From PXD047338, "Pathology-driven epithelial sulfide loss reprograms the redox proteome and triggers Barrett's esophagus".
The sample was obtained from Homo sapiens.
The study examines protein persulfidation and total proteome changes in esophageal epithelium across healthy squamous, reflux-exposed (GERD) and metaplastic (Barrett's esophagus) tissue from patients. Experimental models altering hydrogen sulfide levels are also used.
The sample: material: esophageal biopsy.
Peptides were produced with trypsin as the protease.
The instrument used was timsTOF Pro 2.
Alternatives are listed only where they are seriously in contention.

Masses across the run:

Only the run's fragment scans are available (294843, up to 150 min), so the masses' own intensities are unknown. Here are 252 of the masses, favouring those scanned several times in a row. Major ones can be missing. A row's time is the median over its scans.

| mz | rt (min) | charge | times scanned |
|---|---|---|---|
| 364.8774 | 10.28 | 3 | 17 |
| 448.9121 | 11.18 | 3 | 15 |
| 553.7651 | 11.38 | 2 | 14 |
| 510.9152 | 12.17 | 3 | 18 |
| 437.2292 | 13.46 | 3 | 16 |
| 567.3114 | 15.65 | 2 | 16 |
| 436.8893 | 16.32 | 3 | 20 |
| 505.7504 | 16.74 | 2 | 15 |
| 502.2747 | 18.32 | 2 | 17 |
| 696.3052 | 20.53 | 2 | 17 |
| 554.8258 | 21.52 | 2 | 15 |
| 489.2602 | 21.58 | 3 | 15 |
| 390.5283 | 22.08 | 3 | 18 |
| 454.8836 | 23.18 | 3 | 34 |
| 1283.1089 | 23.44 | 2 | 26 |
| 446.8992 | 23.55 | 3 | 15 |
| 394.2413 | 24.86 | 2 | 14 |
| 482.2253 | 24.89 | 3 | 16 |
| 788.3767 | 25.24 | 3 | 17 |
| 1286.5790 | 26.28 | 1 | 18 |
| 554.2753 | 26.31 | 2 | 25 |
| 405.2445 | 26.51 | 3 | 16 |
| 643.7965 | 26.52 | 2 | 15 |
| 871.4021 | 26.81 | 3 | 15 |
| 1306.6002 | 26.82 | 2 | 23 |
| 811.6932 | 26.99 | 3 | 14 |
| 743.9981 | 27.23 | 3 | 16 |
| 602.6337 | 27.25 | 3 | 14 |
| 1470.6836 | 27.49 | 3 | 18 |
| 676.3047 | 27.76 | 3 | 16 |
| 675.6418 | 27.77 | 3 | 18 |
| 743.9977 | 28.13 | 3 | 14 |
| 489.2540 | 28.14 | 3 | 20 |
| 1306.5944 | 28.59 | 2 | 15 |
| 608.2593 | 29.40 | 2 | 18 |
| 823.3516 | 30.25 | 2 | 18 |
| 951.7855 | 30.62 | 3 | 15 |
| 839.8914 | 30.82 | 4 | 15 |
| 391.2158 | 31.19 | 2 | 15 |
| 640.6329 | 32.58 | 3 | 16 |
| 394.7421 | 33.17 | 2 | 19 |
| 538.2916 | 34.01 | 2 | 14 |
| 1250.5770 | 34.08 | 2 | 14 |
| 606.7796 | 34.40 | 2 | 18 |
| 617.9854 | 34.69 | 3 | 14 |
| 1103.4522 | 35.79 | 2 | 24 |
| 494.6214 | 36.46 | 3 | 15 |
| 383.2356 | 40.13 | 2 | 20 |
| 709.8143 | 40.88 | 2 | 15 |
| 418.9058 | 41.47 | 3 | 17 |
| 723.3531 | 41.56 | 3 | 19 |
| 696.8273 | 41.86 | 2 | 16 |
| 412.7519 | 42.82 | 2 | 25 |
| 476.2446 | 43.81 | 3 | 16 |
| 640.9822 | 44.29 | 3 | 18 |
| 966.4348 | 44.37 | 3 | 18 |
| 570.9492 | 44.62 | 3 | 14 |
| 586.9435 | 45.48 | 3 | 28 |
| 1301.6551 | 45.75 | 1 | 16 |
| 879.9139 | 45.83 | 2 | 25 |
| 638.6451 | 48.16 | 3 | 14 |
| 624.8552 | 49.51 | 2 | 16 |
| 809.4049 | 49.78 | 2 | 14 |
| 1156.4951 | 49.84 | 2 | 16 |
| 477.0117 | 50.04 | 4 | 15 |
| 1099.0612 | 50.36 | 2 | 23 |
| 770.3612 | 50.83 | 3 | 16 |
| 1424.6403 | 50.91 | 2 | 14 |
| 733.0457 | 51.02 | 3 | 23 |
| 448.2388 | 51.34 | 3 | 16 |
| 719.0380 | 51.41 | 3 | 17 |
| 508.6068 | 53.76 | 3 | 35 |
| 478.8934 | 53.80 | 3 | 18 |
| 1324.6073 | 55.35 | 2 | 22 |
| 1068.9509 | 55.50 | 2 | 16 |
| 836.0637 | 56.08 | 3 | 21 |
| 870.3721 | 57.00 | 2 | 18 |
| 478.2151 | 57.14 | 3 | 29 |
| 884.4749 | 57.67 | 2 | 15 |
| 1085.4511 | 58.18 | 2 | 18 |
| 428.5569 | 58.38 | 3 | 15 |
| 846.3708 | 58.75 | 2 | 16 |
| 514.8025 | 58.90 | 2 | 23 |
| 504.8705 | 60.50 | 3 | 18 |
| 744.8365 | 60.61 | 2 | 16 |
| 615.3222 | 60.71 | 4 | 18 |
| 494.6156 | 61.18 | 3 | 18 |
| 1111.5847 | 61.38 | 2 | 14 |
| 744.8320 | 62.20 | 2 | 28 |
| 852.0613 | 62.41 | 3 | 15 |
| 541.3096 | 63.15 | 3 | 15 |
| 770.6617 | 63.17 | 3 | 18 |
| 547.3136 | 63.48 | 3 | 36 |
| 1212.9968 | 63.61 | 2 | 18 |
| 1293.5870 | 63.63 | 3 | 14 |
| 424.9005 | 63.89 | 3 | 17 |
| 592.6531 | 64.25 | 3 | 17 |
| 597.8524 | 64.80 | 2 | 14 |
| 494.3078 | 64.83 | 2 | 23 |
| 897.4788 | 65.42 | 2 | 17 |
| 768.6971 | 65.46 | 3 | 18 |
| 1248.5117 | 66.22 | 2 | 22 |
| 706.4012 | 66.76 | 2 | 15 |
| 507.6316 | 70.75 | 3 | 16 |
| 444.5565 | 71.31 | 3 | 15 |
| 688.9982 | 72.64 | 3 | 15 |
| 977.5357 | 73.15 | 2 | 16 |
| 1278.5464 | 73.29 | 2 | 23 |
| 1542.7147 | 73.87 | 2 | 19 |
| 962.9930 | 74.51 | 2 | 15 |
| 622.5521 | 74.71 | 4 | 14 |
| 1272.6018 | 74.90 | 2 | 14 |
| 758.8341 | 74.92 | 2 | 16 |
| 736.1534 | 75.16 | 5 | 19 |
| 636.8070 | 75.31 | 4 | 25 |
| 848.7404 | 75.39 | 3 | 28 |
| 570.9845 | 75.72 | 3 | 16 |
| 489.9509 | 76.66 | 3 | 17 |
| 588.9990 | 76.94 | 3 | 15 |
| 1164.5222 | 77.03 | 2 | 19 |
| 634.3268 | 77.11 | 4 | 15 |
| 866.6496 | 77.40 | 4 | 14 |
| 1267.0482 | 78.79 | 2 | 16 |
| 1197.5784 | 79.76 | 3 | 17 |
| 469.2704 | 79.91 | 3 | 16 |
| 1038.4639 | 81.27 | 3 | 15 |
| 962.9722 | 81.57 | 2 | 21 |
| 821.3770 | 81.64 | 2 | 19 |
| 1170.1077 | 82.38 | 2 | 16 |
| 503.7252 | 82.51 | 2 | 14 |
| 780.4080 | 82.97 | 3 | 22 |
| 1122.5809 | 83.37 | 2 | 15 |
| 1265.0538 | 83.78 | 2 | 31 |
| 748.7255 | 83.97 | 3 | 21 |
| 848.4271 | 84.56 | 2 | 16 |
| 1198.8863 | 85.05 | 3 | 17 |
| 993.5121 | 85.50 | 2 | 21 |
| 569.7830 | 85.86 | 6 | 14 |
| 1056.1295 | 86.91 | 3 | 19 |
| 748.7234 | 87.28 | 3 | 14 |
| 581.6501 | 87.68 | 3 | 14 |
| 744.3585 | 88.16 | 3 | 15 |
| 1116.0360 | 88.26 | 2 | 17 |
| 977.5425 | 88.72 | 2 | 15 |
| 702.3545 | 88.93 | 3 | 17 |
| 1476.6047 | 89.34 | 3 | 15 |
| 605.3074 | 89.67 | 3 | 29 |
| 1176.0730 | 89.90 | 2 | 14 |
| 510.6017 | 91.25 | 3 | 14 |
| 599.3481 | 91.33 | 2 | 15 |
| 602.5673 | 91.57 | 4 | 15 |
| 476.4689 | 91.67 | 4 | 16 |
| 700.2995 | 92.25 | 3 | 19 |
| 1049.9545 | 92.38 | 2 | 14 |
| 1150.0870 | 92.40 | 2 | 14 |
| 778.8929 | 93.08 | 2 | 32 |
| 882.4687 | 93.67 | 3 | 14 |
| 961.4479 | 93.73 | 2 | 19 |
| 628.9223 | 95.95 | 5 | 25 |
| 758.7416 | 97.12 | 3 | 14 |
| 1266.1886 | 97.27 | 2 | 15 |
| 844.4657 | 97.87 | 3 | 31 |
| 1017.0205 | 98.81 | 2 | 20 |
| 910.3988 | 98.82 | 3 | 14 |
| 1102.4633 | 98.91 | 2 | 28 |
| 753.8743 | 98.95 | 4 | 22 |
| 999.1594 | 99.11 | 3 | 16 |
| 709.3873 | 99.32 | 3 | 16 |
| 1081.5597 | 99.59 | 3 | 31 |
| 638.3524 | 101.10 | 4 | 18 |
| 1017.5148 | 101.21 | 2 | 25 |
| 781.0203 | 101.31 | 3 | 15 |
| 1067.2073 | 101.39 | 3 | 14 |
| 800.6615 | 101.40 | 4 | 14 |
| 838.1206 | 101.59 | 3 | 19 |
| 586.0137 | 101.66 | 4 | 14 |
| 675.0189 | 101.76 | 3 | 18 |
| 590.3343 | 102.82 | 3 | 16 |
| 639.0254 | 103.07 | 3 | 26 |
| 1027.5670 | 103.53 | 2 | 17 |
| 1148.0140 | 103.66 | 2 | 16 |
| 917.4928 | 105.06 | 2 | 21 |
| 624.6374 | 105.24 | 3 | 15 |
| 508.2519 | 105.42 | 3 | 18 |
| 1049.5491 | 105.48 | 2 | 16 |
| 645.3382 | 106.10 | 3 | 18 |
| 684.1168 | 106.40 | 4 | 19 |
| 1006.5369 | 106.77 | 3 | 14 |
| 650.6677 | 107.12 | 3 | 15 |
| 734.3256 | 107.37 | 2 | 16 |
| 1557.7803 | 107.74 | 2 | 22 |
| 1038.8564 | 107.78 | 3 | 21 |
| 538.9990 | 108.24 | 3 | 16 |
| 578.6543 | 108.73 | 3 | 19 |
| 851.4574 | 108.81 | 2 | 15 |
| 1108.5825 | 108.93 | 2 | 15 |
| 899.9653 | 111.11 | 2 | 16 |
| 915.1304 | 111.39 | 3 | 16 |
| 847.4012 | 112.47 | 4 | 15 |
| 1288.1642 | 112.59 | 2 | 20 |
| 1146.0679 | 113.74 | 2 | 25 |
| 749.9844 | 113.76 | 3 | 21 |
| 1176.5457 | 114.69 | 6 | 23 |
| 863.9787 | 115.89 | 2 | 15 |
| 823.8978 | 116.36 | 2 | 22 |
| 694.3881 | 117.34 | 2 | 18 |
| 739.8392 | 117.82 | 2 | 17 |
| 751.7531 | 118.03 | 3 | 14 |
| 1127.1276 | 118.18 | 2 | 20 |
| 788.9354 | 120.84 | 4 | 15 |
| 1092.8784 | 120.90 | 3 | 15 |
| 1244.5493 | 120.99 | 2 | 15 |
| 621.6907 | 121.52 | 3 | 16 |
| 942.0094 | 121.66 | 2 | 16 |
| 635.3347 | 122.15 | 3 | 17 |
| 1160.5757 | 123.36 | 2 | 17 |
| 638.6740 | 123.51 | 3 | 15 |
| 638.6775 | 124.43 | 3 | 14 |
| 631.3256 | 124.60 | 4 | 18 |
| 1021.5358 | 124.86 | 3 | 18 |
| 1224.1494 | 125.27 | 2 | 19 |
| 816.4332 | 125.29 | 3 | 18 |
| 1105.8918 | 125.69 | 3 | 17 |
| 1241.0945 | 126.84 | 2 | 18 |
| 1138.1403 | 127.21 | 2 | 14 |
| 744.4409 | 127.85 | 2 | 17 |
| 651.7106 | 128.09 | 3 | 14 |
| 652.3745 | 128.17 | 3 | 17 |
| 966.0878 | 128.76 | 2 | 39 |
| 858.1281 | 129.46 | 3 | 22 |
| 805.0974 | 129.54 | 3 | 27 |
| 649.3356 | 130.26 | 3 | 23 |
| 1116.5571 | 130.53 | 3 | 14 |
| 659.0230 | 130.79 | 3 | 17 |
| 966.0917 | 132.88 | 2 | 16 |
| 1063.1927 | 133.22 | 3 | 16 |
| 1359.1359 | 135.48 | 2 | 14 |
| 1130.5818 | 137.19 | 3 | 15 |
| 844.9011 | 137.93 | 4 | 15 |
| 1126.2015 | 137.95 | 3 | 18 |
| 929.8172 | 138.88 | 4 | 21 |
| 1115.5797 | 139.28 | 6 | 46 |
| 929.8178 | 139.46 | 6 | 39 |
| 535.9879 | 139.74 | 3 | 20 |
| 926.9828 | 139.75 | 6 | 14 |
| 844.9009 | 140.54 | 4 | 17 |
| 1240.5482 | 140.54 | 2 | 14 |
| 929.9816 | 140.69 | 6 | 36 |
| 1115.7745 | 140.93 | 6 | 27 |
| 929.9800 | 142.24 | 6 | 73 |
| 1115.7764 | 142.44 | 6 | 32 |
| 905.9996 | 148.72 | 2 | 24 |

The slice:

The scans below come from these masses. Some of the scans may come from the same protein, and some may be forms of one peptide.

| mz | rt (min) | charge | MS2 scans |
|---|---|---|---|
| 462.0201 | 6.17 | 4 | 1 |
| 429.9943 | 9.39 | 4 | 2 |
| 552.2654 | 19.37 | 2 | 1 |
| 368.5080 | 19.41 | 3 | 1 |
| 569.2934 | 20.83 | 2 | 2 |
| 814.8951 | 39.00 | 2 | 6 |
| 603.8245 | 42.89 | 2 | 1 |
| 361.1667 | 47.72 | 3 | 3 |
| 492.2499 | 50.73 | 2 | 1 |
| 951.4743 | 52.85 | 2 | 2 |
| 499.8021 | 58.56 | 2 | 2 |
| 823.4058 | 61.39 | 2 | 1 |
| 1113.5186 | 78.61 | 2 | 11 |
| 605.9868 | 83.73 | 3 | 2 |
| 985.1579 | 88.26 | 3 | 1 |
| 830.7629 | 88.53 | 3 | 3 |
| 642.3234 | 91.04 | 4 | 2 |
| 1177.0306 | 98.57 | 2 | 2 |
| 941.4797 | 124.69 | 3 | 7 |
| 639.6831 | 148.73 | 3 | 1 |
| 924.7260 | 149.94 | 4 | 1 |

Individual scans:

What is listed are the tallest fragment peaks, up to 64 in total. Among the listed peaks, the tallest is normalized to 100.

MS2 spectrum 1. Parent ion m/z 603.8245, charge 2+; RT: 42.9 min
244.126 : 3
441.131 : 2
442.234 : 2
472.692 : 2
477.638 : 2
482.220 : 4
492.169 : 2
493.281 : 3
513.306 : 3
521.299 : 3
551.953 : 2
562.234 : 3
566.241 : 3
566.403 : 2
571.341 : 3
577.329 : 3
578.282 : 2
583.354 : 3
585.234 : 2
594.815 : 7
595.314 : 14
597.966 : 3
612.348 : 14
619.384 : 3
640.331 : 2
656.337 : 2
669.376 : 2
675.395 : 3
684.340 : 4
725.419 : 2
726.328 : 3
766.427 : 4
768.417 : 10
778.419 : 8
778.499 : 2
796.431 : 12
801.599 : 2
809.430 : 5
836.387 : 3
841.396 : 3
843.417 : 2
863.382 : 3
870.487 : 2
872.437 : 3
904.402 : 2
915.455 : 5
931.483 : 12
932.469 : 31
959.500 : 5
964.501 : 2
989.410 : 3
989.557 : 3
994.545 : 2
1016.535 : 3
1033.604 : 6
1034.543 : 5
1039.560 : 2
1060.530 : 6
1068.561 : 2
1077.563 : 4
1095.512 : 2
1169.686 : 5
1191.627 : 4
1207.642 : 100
Match: GRDLGLPSYTK [almost certain]
Protein: Dual oxidase 1 (DUOX1, Q9NRD9)
Assignments: 595.31 [y(5)], 442.23 [b(4)], 612.35 [b(6)], 796.43 [b(8)], 959.50 [b(9)], 1060.53 [b(10)], 578.28 [y(5)-NH3], 778.42 [b(8)-H2O], 594.82 [p-H2O²⁺]

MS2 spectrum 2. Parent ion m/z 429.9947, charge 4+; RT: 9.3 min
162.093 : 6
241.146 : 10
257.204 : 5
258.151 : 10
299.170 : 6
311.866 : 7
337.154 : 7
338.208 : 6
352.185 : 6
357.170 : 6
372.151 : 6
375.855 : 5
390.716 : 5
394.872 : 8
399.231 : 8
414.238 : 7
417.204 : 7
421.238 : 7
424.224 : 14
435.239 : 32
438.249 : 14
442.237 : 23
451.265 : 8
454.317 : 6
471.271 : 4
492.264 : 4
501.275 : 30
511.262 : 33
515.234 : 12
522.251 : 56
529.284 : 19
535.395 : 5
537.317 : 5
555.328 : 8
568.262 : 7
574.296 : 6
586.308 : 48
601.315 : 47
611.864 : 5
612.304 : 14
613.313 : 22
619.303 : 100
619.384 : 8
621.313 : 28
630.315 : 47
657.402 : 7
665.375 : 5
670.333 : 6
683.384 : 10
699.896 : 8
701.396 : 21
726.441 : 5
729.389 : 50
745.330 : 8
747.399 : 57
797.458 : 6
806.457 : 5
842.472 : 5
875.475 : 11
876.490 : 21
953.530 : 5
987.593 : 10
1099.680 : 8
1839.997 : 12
Match: TRPSSTVIKKPSGGSSK [almost certain]
Protein: Heterochromatin protein 1-binding protein 3 (HP1BP3, Q5SSJ5)
Assignments: 522.25 [y(6)], 619.30 [y(7)], 747.40 [y(8)], 438.25 [y(9)²⁺], 442.24 [b(4)], 630.32 [b(6)], 729.39 [b(7)], 842.47 [b(8)], 417.20 [y(5)-H2O], 424.22 [b(4)-H2O], 511.26 [b(5)-H2O], 612.30 [b(6)-H2O], 953.53 [b(9)-NH3], 701.40 [a(7)]

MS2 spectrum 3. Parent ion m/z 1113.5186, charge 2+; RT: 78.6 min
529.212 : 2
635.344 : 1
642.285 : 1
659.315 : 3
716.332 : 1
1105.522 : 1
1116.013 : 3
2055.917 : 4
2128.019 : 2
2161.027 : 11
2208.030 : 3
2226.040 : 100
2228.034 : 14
Match: GIGM[Oxidation]GNIGPAGM[Dioxidation]GMEGIGFGINK [less likely]; or GIGM[Oxidation]GNIGPAGMGM[Dioxidation]EGIGFGINK [less likely]
Localization is not certain.
Protein: Heterogeneous nuclear ribonucleoprotein M (HNRNPM, P52272), if the peptide is right
Assignments for the first candidate: 635.34 [y(6)], 2055.92 [y(21)], 659.32 [b(7)], 716.33 [b(8)], 1105.52 [y(11)-NH3], 529.21 [b(6)-NH3], 642.29 [b(7)-NH3], 2226.04 [p]

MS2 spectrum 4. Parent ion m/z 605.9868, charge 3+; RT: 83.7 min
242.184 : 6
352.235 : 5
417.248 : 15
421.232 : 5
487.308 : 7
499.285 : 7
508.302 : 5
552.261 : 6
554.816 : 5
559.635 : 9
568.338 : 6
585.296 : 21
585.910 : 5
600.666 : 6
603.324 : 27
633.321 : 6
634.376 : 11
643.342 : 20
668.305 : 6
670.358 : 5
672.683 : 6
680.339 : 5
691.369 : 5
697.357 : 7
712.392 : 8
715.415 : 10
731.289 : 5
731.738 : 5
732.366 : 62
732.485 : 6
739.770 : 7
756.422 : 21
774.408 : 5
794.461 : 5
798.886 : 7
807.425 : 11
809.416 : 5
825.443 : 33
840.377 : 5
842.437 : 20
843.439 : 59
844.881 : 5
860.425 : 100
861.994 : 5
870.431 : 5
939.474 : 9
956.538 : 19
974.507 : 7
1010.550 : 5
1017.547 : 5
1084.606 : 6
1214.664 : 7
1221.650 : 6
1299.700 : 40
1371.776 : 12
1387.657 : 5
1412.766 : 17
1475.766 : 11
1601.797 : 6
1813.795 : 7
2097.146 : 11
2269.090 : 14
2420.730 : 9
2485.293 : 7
Match: GALKESGLSIQEWELR [highly likely]
Protein: Dual oxidase 1 (DUOX1, Q9NRD9)
Assignments: 417.25 [y(3)], 603.32 [y(4)], 732.37 [y(5)], 860.43 [y(6)], 499.29 [b(5)], 643.34 [b(7)], 756.42 [b(8)], 956.54 [b(10)], 1084.61 [b(11)], 352.24 [b(4)-H2O], 825.44 [b(9)-H2O], 691.37 [b(13)-H2O²⁺], 242.18 [int(LK)]

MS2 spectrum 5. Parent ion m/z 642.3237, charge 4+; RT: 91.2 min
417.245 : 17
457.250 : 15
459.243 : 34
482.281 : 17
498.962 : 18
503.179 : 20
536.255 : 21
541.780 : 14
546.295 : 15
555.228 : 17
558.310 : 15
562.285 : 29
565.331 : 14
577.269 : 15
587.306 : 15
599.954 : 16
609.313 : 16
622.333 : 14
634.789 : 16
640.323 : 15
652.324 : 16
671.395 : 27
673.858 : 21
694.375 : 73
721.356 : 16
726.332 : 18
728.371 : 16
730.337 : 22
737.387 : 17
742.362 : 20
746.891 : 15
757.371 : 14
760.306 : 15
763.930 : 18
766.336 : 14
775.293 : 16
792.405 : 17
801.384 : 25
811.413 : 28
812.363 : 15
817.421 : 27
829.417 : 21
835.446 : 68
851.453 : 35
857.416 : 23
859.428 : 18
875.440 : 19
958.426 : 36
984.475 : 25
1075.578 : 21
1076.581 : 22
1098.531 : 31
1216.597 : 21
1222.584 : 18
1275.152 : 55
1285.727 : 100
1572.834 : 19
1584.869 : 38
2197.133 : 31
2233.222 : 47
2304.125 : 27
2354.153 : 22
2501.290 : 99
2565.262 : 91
Match: REDIVDTM[Oxidation]VFKPSDVM[Oxidation]LVHFR [highly likely]
Protein: Ataxin-2-like protein (ATXN2L, Q8WWM7)
Assignments: 459.24 [y(3)], 558.31 [y(4)], 671.40 [y(5)], 1216.60 [y(10)], 728.37 [b(6)], 829.42 [b(7)], 1222.58 [b(10)], 737.39 [y(12)-H2O²⁺], 1572.83 [y(13)-H2O], 812.36 [b(7)-NH3], 958.43 [b(8)-H2O]

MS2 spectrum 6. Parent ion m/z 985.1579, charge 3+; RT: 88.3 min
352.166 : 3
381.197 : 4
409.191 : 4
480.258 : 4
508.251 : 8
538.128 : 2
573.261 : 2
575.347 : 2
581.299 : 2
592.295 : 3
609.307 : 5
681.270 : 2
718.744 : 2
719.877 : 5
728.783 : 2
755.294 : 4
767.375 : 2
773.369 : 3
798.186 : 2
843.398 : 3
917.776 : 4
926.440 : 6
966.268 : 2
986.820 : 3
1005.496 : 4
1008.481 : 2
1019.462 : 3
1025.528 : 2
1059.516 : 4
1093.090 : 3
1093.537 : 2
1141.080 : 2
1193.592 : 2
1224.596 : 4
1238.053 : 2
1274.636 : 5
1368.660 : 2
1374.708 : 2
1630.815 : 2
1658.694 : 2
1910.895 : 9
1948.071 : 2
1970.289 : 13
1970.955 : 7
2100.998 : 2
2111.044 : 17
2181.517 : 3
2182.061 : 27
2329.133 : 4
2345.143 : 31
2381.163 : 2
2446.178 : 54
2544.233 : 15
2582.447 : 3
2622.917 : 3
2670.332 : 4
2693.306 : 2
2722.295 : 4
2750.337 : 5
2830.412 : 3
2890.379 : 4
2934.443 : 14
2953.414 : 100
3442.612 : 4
Match: GFGFVTYATVEEVDAAM[Oxidation]NARPHKVDGR [highly likely]
Protein: Heterogeneous nuclear ribonucleoprotein A1 (HNRNPA1, P09651) (or a close relative)
Assignments: 719.88 [y(13)²⁺], 1910.90 [y(17)], 1005.50 [y(18)²⁺], 2111.04 [y(19)], 2182.06 [y(20)], 2345.14 [y(21)], 2446.18 [y(22)], 409.19 [b(4)], 508.25 [b(5)], 609.31 [b(6)], 843.40 [b(8)], 2722.30 [b(25)], 926.44 [b(9)-H2O], 1025.53 [b(10)-H2O], 480.26 [a(5)], 2953.41 [p], 352.17 [int(FGF)]

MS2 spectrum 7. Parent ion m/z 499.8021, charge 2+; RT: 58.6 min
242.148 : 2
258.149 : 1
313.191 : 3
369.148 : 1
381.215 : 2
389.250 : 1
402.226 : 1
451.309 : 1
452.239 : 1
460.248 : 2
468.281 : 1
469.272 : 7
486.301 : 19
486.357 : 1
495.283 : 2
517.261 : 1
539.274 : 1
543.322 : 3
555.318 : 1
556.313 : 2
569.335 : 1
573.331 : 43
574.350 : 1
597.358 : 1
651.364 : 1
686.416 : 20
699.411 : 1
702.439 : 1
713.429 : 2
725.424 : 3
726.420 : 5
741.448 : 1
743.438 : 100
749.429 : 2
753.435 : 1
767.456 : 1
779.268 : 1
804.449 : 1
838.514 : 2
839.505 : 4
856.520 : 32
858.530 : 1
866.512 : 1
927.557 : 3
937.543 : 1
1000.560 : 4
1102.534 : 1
Match: AALGLSPITR [almost certain]
Protein: Dual oxidase 1 (DUOX1, Q9NRD9)
Assignments: 389.25 [y(3)], 486.30 [y(4)], 573.33 [y(5)], 686.42 [y(6)], 743.44 [y(7)], 856.52 [y(8)], 927.56 [y(9)], 469.27 [y(4)-NH3], 555.32 [y(5)-H2O], 725.42 [y(7)-H2O], 838.51 [y(8)-H2O], 242.15 [int(ALG)]

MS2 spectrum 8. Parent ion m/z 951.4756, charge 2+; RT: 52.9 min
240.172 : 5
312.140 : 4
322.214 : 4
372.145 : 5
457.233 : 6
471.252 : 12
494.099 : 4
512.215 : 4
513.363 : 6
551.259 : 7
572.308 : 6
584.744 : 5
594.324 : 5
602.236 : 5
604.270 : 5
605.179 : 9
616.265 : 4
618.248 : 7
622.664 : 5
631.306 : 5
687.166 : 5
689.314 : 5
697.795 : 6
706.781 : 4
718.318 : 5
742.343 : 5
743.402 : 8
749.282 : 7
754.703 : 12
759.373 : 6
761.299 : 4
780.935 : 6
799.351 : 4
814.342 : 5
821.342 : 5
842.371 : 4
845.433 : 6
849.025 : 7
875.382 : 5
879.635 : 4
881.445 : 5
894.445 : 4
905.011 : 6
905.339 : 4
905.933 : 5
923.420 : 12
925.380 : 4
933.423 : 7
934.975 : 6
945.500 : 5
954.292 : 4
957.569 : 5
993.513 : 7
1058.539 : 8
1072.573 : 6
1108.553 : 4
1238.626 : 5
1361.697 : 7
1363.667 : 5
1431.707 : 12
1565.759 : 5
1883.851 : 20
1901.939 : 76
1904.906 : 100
Match: QKEASSQAGAVSVSTPNAGL [highly likely]
Protein: Isoform 2 of Neuroblast differentiation-associated protein AHNAK (AHNAK, Q09666-2)
Assignments: 471.25 [y(5)], 572.31 [y(6)], 845.43 [y(9)], 1072.57 [y(12)], 457.23 [b(4)], 631.31 [b(6)], 759.37 [b(7)], 1431.71 [b(15)], 742.34 [b(7)-NH3]

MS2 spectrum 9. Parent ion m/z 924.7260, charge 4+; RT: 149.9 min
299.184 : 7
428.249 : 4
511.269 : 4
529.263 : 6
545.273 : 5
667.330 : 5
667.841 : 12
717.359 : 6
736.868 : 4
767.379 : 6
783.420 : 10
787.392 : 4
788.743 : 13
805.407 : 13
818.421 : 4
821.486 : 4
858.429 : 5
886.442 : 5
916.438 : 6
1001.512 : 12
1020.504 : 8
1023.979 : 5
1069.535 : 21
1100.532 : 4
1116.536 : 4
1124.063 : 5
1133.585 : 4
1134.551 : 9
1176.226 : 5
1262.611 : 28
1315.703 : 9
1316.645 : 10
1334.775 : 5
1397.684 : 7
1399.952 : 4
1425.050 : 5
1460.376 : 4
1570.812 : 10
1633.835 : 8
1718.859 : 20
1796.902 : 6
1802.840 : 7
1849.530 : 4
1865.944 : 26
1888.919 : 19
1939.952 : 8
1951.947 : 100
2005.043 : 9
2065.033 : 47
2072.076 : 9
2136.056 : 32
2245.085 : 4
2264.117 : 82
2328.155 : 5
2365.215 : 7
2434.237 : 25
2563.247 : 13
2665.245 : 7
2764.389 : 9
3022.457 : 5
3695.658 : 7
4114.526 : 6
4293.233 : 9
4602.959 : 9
Match: GIGTVTFEQSIEAVQAISM[Oxidation]FNGQLLFDRPM[Oxidation]HVK [highly likely]
Protein: Heterogeneous nuclear ribonucleoprotein M (HNRNPM, P52272)
Assignments: 783.42 [y(6)], 1570.81 [y(13)], 1951.95 [y(16)], 2065.03 [y(17)], 2136.06 [y(18)], 2264.12 [y(19)], 2434.24 [y(21)], 2563.25 [y(22)], 428.25 [b(5)], 805.41 [b(8)], 1020.50 [b(10)], 1133.59 [b(11)], 1262.61 [b(12)], 2072.08 [y(18)-CH4SO], 1124.06 [y(19)-NH3²⁺], 787.39 [b(8)-H2O], 916.44 [b(9)-NH3], 1116.54 [b(11)-NH3], 1316.65 [b(13)-NH3]

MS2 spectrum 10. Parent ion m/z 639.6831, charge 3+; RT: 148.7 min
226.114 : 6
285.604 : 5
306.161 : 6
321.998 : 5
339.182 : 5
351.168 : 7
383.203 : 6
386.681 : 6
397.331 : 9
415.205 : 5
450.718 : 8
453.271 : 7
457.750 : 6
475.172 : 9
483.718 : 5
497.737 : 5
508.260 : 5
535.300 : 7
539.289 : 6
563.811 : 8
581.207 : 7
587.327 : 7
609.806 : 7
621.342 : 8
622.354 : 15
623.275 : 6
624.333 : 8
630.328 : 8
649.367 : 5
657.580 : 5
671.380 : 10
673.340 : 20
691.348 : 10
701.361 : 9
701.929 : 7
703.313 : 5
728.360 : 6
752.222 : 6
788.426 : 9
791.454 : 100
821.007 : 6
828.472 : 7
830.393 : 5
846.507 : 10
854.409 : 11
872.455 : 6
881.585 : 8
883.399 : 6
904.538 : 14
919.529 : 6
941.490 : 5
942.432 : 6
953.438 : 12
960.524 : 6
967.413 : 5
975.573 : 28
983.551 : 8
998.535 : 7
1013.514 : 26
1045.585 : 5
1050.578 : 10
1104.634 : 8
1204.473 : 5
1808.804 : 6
Match: GNREPFLQALGLLWFR [highly likely]
Protein: Dual oxidase 1 (DUOX1, Q9NRD9) (or a close relative)
Assignments: 508.26 [y(3)], 621.34 [y(4)], 791.45 [y(6)], 904.54 [y(7)], 975.57 [y(8)], 351.17 [b(6)²⁺], 1013.51 [b(9)], 563.81 [b(10)²⁺], 383.20 [int(REP)]

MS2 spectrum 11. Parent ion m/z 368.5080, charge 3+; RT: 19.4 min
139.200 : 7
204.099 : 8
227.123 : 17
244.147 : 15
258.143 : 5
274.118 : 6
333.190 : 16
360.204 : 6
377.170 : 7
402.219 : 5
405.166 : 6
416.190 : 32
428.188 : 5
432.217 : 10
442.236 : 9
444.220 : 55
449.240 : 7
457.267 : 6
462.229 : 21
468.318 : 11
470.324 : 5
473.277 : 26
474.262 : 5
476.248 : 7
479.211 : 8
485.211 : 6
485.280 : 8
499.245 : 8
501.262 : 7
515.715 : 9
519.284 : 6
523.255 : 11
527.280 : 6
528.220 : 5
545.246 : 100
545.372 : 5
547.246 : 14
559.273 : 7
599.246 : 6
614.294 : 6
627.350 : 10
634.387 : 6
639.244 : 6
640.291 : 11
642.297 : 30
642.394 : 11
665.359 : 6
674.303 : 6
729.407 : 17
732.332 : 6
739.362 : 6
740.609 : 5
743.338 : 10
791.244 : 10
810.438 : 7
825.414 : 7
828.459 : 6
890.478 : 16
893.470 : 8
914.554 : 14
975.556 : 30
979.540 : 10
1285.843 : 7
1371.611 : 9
Match: SRWDPETGR [highly likely]
Protein: Dual oxidase 1 (DUOX1, Q9NRD9) (or a close relative)
Assignments: 333.19 [y(3)], 462.23 [y(4)], 559.27 [y(5)], 674.30 [y(6)], 545.25 [b(4)], 642.30 [b(5)], 444.22 [y(4)-H2O], 528.22 [b(4)-NH3], 377.17 [b(6)-H2O²⁺], 428.19 [b(7)-NH3²⁺], 402.22 [a(3)]

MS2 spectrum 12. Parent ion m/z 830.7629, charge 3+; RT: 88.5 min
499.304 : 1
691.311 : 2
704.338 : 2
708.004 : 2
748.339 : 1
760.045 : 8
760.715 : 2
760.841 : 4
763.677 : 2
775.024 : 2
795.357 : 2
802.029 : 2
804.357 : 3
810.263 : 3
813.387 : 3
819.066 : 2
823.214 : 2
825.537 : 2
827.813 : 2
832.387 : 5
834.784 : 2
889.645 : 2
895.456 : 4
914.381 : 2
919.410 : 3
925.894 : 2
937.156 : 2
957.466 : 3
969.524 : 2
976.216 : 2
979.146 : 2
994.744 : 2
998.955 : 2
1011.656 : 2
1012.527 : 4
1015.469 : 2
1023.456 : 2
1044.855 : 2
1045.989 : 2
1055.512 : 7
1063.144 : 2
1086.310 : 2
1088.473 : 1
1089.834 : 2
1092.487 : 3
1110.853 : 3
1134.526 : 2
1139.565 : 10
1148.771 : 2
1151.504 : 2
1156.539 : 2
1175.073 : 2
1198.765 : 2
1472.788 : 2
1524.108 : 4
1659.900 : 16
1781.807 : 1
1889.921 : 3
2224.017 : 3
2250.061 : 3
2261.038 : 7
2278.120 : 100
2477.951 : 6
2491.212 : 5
Match: LVPASYADGVYQPLGEPHLPNPR [about even]
Protein: Dual oxidase 1 (DUOX1, Q9NRD9), if the peptide is right
Assignments: 1055.51 [y(19)²⁺], 2278.12 [y(21)], 1139.57 [y(21)²⁺], 760.05 [y(21)³⁺]

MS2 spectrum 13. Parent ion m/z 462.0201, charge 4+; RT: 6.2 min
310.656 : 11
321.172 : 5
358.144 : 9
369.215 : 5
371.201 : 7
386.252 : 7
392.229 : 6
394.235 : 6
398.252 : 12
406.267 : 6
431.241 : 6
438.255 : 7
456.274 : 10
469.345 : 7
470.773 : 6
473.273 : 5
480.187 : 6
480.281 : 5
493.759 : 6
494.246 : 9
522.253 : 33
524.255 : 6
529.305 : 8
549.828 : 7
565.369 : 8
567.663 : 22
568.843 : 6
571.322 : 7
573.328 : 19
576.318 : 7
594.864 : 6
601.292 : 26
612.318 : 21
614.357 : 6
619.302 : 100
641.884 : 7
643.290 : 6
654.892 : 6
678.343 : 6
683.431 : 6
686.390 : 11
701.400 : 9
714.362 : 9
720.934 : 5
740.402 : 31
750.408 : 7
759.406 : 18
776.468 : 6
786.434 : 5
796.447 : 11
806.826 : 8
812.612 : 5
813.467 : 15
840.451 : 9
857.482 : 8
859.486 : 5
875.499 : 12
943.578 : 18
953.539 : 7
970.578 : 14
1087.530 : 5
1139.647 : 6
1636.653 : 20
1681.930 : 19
Relative to scan 2, this peptide measures about 128.10 Da heavier. Recurring here: scan 2's y(6), y(7) and y(9)²⁺. Moved by the same mass: scan 2's b(7) to 857.48 (b(8) here), b(8) to 970.58 (b(9) here), y(8) to 875.50 (y(9) here).
Match: KTRPSSTVIKKPSGGSSK [highly likely]
Protein: Heterochromatin protein 1-binding protein 3 (HP1BP3, Q5SSJ5)
Assignments: 321.17 [y(3)], 522.25 [y(6)], 619.30 [y(7)], 875.50 [y(9)], 438.26 [y(9)²⁺], 386.25 [b(3)], 857.48 [b(8)], 970.58 [b(9)], 549.83 [b(10)²⁺], 601.29 [y(7)-H2O], 740.40 [b(7)-H2O], 371.20 [b(7)-NH3²⁺], 840.45 [b(8)-NH3], 953.54 [b(9)-NH3], 1681.93 [b(17)-NH3]

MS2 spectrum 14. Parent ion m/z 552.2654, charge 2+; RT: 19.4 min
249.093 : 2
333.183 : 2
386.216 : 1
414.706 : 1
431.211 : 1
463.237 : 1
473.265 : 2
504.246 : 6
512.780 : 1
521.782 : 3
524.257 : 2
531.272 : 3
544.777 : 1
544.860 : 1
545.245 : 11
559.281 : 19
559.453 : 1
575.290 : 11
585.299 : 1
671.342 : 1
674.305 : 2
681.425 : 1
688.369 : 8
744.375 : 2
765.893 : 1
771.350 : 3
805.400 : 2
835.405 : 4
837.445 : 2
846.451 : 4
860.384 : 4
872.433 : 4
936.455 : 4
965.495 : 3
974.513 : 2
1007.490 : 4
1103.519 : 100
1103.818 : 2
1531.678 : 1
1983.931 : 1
The same neutral mass as scan 11, at another charge and at about the same time. Shared peaks include scan 11's b(4), y(3), y(5) and y(6).
Match: SRWDPETGR [almost certain]
Protein: Dual oxidase 1 (DUOX1, Q9NRD9) (or a close relative)
Assignments: 333.18 [y(3)], 559.28 [y(5)], 674.31 [y(6)], 860.38 [y(7)], 545.25 [b(4)], 771.35 [b(6)], 1103.52 [p]

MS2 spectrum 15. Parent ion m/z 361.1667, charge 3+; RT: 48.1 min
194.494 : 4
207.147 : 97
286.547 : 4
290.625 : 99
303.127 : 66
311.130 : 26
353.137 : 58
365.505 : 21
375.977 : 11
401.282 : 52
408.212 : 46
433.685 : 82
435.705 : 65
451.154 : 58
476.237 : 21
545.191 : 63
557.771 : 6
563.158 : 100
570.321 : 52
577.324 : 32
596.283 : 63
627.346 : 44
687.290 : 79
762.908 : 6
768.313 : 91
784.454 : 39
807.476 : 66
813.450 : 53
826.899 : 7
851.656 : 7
Match: DVVM[Oxidation]EPTM[Oxidation]K [highly likely]
Protein: RNA cytidine acetyltransferase (NAT10, Q9H0A0)
Assignments: 768.31 [y(6)], 687.29 [b(6)]

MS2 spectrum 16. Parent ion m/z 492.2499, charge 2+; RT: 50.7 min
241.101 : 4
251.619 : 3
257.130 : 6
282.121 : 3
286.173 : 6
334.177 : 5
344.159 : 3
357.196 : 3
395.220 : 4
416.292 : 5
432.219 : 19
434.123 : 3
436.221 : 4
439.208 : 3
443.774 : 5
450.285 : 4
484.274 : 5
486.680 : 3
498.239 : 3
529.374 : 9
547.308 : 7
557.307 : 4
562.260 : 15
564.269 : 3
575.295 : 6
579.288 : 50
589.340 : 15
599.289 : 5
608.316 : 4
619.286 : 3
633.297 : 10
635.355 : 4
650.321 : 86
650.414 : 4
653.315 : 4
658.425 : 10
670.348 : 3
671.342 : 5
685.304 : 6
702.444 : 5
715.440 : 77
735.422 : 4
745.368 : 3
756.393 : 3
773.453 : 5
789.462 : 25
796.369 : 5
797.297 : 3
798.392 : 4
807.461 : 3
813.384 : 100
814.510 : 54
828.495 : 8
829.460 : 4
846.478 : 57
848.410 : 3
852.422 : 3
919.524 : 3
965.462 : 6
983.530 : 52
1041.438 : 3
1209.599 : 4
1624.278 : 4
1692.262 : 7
Match: GLYAFGAER [almost certain]
Protein: Dual oxidase 1 (DUOX1, Q9NRD9) (or a close relative)
Assignments: 432.22 [y(4)], 579.29 [y(5)], 650.32 [y(6)], 813.38 [y(7)], 334.18 [b(3)], 562.26 [y(5)-NH3], 633.30 [y(6)-NH3], 796.37 [y(7)-NH3]
Another precursor seems to contribute: HGSLGFLPR, charge 2, m/z 492.27; its peaks: 282.12 [b(3)], 589.34 [y(5)], 599.29 [b(6)], 789.46 [y(7)], 846.48 [y(8)]

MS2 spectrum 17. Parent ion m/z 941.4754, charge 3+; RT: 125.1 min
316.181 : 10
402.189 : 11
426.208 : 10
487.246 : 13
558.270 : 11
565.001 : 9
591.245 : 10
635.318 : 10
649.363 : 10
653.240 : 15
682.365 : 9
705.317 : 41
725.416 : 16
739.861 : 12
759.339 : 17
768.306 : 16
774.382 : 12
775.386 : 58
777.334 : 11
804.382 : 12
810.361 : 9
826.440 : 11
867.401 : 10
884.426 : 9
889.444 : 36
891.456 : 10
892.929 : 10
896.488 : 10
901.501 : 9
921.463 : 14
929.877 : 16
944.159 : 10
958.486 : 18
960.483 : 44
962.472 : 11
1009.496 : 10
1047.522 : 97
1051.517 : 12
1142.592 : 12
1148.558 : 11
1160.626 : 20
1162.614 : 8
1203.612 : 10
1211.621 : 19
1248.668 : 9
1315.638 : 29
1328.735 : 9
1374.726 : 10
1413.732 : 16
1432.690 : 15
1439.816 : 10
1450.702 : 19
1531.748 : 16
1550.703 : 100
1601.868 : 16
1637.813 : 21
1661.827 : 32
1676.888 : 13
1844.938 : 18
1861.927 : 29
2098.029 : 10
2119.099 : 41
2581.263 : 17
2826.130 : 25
Match: SGEKPLLGGSLM[Oxidation]EYAILSAIAAM[Oxidation]NEPK [highly likely]
Protein: Heterochromatin protein 1-binding protein 3 (HP1BP3, Q5SSJ5)
Assignments: 487.25 [y(4)], 705.32 [y(6)], 889.44 [y(8)], 960.48 [y(9)], 1047.52 [y(10)], 2098.03 [y(20)], 1162.61 [y(22)²⁺], 725.42 [b(7)], 1315.64 [b(13)], 739.86 [b(14)²⁺], 775.39 [b(15)²⁺], 759.34 [y(7)-NH3], 896.49 [y(9)-CH4SO], 1142.59 [y(11)-H2O], 1531.75 [b(15)-H2O], 1844.94 [b(18)-H2O], 958.49 [b(19)-H2O²⁺]

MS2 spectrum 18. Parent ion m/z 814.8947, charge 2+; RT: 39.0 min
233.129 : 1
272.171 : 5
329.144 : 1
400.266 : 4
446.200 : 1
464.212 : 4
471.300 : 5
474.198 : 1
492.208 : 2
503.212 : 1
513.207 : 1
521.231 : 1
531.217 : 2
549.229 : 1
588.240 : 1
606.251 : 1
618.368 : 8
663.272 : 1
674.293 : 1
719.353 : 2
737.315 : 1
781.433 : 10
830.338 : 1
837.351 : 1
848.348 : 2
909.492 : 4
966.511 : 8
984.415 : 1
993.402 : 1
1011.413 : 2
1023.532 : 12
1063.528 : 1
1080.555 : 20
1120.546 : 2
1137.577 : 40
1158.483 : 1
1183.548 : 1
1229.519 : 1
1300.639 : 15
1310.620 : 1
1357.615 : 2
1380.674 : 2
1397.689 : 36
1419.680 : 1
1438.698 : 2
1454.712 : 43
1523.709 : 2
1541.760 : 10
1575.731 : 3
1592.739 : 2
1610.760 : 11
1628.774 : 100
Match: SSGPYGGGGQYFAKPR [almost certain]
Protein: Heterogeneous nuclear ribonucleoprotein A1 (HNRNPA1, P09651)
Assignments: 272.17 [y(2)], 400.27 [y(3)], 471.30 [y(4)], 618.37 [y(5)], 781.43 [y(6)], 909.49 [y(7)], 966.51 [y(8)], 1023.53 [y(9)], 1080.56 [y(10)], 1137.58 [y(11)], 1300.64 [y(12)], 1397.69 [y(13)], 1454.71 [y(14)], 329.14 [b(4)], 492.21 [b(5)], 549.23 [b(6)], 606.25 [b(7)], 663.27 [b(8)], 848.35 [b(10)], 1011.41 [b(11)], 1158.48 [b(12)], 1229.52 [b(13)], 1357.62 [b(14)], 1063.53 [y(10)-NH3], 1120.55 [y(11)-NH3], 1380.67 [y(13)-NH3], 719.35 [y(14)-NH3²⁺], 474.20 [b(5)-H2O], 531.22 [b(6)-H2O], 588.24 [b(7)-H2O], 830.34 [b(10)-H2O], 993.40 [b(11)-H2O], 464.21 [a(5)], 521.23 [a(6)], 1628.77 [p]

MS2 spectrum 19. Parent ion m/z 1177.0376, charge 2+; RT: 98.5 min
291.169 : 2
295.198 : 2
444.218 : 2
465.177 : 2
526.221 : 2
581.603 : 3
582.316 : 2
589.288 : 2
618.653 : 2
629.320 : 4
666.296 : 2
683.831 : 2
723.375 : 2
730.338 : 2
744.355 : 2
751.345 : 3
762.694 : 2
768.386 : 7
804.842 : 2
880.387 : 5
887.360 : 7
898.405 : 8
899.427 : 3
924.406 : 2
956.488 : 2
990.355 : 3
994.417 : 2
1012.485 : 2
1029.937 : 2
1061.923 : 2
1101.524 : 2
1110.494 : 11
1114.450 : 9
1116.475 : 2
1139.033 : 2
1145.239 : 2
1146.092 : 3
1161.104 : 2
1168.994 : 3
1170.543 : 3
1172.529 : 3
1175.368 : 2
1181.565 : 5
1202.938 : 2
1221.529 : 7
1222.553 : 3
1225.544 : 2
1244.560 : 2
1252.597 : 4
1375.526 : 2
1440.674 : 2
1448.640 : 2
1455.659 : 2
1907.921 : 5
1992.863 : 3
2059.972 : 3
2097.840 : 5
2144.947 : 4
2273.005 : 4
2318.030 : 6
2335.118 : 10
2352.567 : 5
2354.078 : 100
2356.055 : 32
Match: DSQNPLLM[Oxidation]WAAPDPATGQN[Deamidated]GPR [less likely]; or DSQNPLLMW[Oxidation]AAPDPATGQN[Deamidated]GPR [less likely]
Localization is not certain.
Protein: Dual oxidase 1 (DUOX1, Q9NRD9) (or a close relative), if the peptide is right
Assignments for the first candidate: 444.22 [y(4)], 730.34 [y(7)], 1181.57 [y(12)], 1252.60 [y(13)], 768.39 [b(7)], 1101.52 [b(9)], 1172.53 [b(10)], 1455.66 [b(13)], 898.41 [b(8)-NH3], 1225.54 [b(11)-H2O]

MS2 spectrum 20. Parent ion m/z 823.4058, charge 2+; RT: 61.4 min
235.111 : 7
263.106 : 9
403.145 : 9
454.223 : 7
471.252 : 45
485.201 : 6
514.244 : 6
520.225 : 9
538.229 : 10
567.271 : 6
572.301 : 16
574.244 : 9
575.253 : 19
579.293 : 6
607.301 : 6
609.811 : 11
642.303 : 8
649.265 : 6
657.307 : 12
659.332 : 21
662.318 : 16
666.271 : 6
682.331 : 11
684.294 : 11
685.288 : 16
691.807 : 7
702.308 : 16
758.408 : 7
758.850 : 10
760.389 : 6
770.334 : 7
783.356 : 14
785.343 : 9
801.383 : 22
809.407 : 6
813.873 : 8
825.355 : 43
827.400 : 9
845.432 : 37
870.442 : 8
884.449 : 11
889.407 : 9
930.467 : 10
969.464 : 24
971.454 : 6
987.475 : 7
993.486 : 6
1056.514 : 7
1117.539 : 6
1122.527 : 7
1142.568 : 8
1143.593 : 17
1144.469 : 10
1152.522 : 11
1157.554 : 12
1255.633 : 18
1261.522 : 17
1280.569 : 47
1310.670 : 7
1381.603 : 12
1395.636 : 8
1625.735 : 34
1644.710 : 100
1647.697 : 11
Against scan 8, the neutral mass is about 256.14 Da lighter. Recurring here: scan 8's y(5), y(6) and y(9).
Match: EASSQAGAVSVSTPNAGL [highly likely]
Protein: Isoform 2 of Neuroblast differentiation-associated protein AHNAK (AHNAK, Q09666-2)
Assignments: 471.25 [y(5)], 572.30 [y(6)], 659.33 [y(7)], 758.41 [y(8)], 845.43 [y(9)], 1143.59 [y(13)], 574.24 [b(6)], 702.31 [b(8)], 801.38 [b(9)], 987.48 [b(11)], 454.22 [y(5)-NH3], 642.30 [y(7)-NH3], 485.20 [b(5)-H2O], 684.29 [b(8)-H2O], 685.29 [b(8)-NH3], 783.36 [b(9)-H2O], 969.46 [b(11)-H2O], 1157.55 [b(13)-H2O]

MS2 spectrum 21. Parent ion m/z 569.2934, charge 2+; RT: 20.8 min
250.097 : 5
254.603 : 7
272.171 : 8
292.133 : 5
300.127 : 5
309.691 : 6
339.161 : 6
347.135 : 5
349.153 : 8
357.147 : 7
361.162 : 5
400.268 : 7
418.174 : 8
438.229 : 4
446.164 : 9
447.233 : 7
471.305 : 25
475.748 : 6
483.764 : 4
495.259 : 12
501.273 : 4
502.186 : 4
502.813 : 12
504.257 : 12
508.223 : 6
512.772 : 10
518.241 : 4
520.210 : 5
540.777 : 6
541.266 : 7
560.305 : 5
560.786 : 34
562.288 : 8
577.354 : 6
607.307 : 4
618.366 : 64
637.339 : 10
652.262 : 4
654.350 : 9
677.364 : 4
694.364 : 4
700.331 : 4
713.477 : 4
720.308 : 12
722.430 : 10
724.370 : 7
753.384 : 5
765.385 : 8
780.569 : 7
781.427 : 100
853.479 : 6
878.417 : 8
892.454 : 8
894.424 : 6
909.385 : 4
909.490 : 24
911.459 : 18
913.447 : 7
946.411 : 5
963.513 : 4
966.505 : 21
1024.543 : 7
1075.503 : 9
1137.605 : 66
Against scan 18, the neutral mass is about 491.20 Da lighter. The peaks in common include scan 18's y(2), y(3), y(4), y(5), y(6), y(7) and y(8). Shifted by that mass: that scan's b(10) to 357.15 (b(5) here), b(11) to 520.21 (b(6) here).
Match: GGGGQYFAKPR [almost certain]
Protein: Heterogeneous nuclear ribonucleoprotein A1 (HNRNPA1, P09651) (or a close relative)
Assignments: 272.17 [y(2)], 400.27 [y(3)], 471.31 [y(4)], 618.37 [y(5)], 309.69 [y(5)²⁺], 781.43 [y(6)], 909.49 [y(7)], 966.51 [y(8)], 483.76 [y(8)²⁺], 540.78 [y(10)²⁺], 357.15 [b(5)], 520.21 [b(6)], 892.45 [y(7)-NH3], 720.31 [b(8)-H2O], 560.79 [p-NH3²⁺], 300.13 [int(GGGQ)]

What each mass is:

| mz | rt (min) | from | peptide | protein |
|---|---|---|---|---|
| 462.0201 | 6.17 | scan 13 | KTRPSSTVIKKPSGGSSK | HP1BP3 |
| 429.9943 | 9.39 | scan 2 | TRPSSTVIKKPSGGSSK | HP1BP3 |
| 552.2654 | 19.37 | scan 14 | SRWDPETGR | DUOX1 (or a close relative) |
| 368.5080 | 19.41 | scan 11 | SRWDPETGR | DUOX1 (or a close relative) |
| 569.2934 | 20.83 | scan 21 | GGGGQYFAKPR | HNRNPA1 (or a close relative) |
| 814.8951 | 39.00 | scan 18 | SSGPYGGGGQYFAKPR | HNRNPA1 |
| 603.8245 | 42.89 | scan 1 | GRDLGLPSYTK | DUOX1 |
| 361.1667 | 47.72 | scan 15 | DVVM[Oxidation]EPTM[Oxidation]K | NAT10 |
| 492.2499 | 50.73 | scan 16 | GLYAFGAER | DUOX1 (or a close relative) |
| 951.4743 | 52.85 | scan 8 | QKEASSQAGAVSVSTPNAGL | AHNAK |
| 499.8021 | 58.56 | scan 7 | AALGLSPITR | DUOX1 |
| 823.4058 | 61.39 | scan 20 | EASSQAGAVSVSTPNAGL | AHNAK |
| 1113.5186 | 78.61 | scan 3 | GIGM[Oxidation]GNIGPAGM[Dioxidation]GMEGIGFGINK (only a guess) | HNRNPM, if the peptide is right |
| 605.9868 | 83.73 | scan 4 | GALKESGLSIQEWELR | DUOX1 |
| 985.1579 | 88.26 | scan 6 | GFGFVTYATVEEVDAAM[Oxidation]NARPHKVDGR | HNRNPA1 (or a close relative) |
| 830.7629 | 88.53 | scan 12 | LVPASYADGVYQPLGEPHLPNPR (uncertain) | DUOX1, if the peptide is right |
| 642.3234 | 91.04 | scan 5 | REDIVDTM[Oxidation]VFKPSDVM[Oxidation]LVHFR | ATXN2L |
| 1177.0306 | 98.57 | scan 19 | DSQNPLLM[Oxidation]WAAPDPATGQN[Deamidated]GPR (only a guess) | DUOX1 (or a close relative), if the peptide is right |
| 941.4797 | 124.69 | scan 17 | SGEKPLLGGSLM[Oxidation]EYAILSAIAAM[Oxidation]NEPK | HP1BP3 |
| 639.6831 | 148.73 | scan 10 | GNREPFLQALGLLWFR | DUOX1 (or a close relative) |
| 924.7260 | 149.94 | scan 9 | GIGTVTFEQSIEAVQAISM[Oxidation]FNGQLLFDRPM[Oxidation]HVK | HNRNPM |

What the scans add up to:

- Scans 1, 4, 7, 10, 11, 14 and 16: 6 peptides of Dual oxidase 1 (DUOX1, Q9NRD9). These scans cover residues 149-157, 230-254, 427-437, 440-449 and 731-746 of its 1551 residues. 3 of the peptides could also come from a close relative. Scans 12 and 19 may belong here too.
- Scans 2, 13 and 17: 3 peptides of Heterochromatin protein 1-binding protein 3 (HP1BP3, Q5SSJ5). These scans cover residues 331-357 and 508-525 of its 553 residues.
- Scans 6, 18 and 21: 3 peptides of Heterogeneous nuclear ribonucleoprotein A1 (HNRNPA1, P09651). These scans cover residues 56-82 and 337-352 of its 372 residues. 2 of the peptides could also come from a close relative.
- Scans 8 and 20: 2 peptides of Isoform 2 of Neuroblast differentiation-associated protein AHNAK (AHNAK, Q09666-2). These scans cover residues 130-149 of its 149 residues.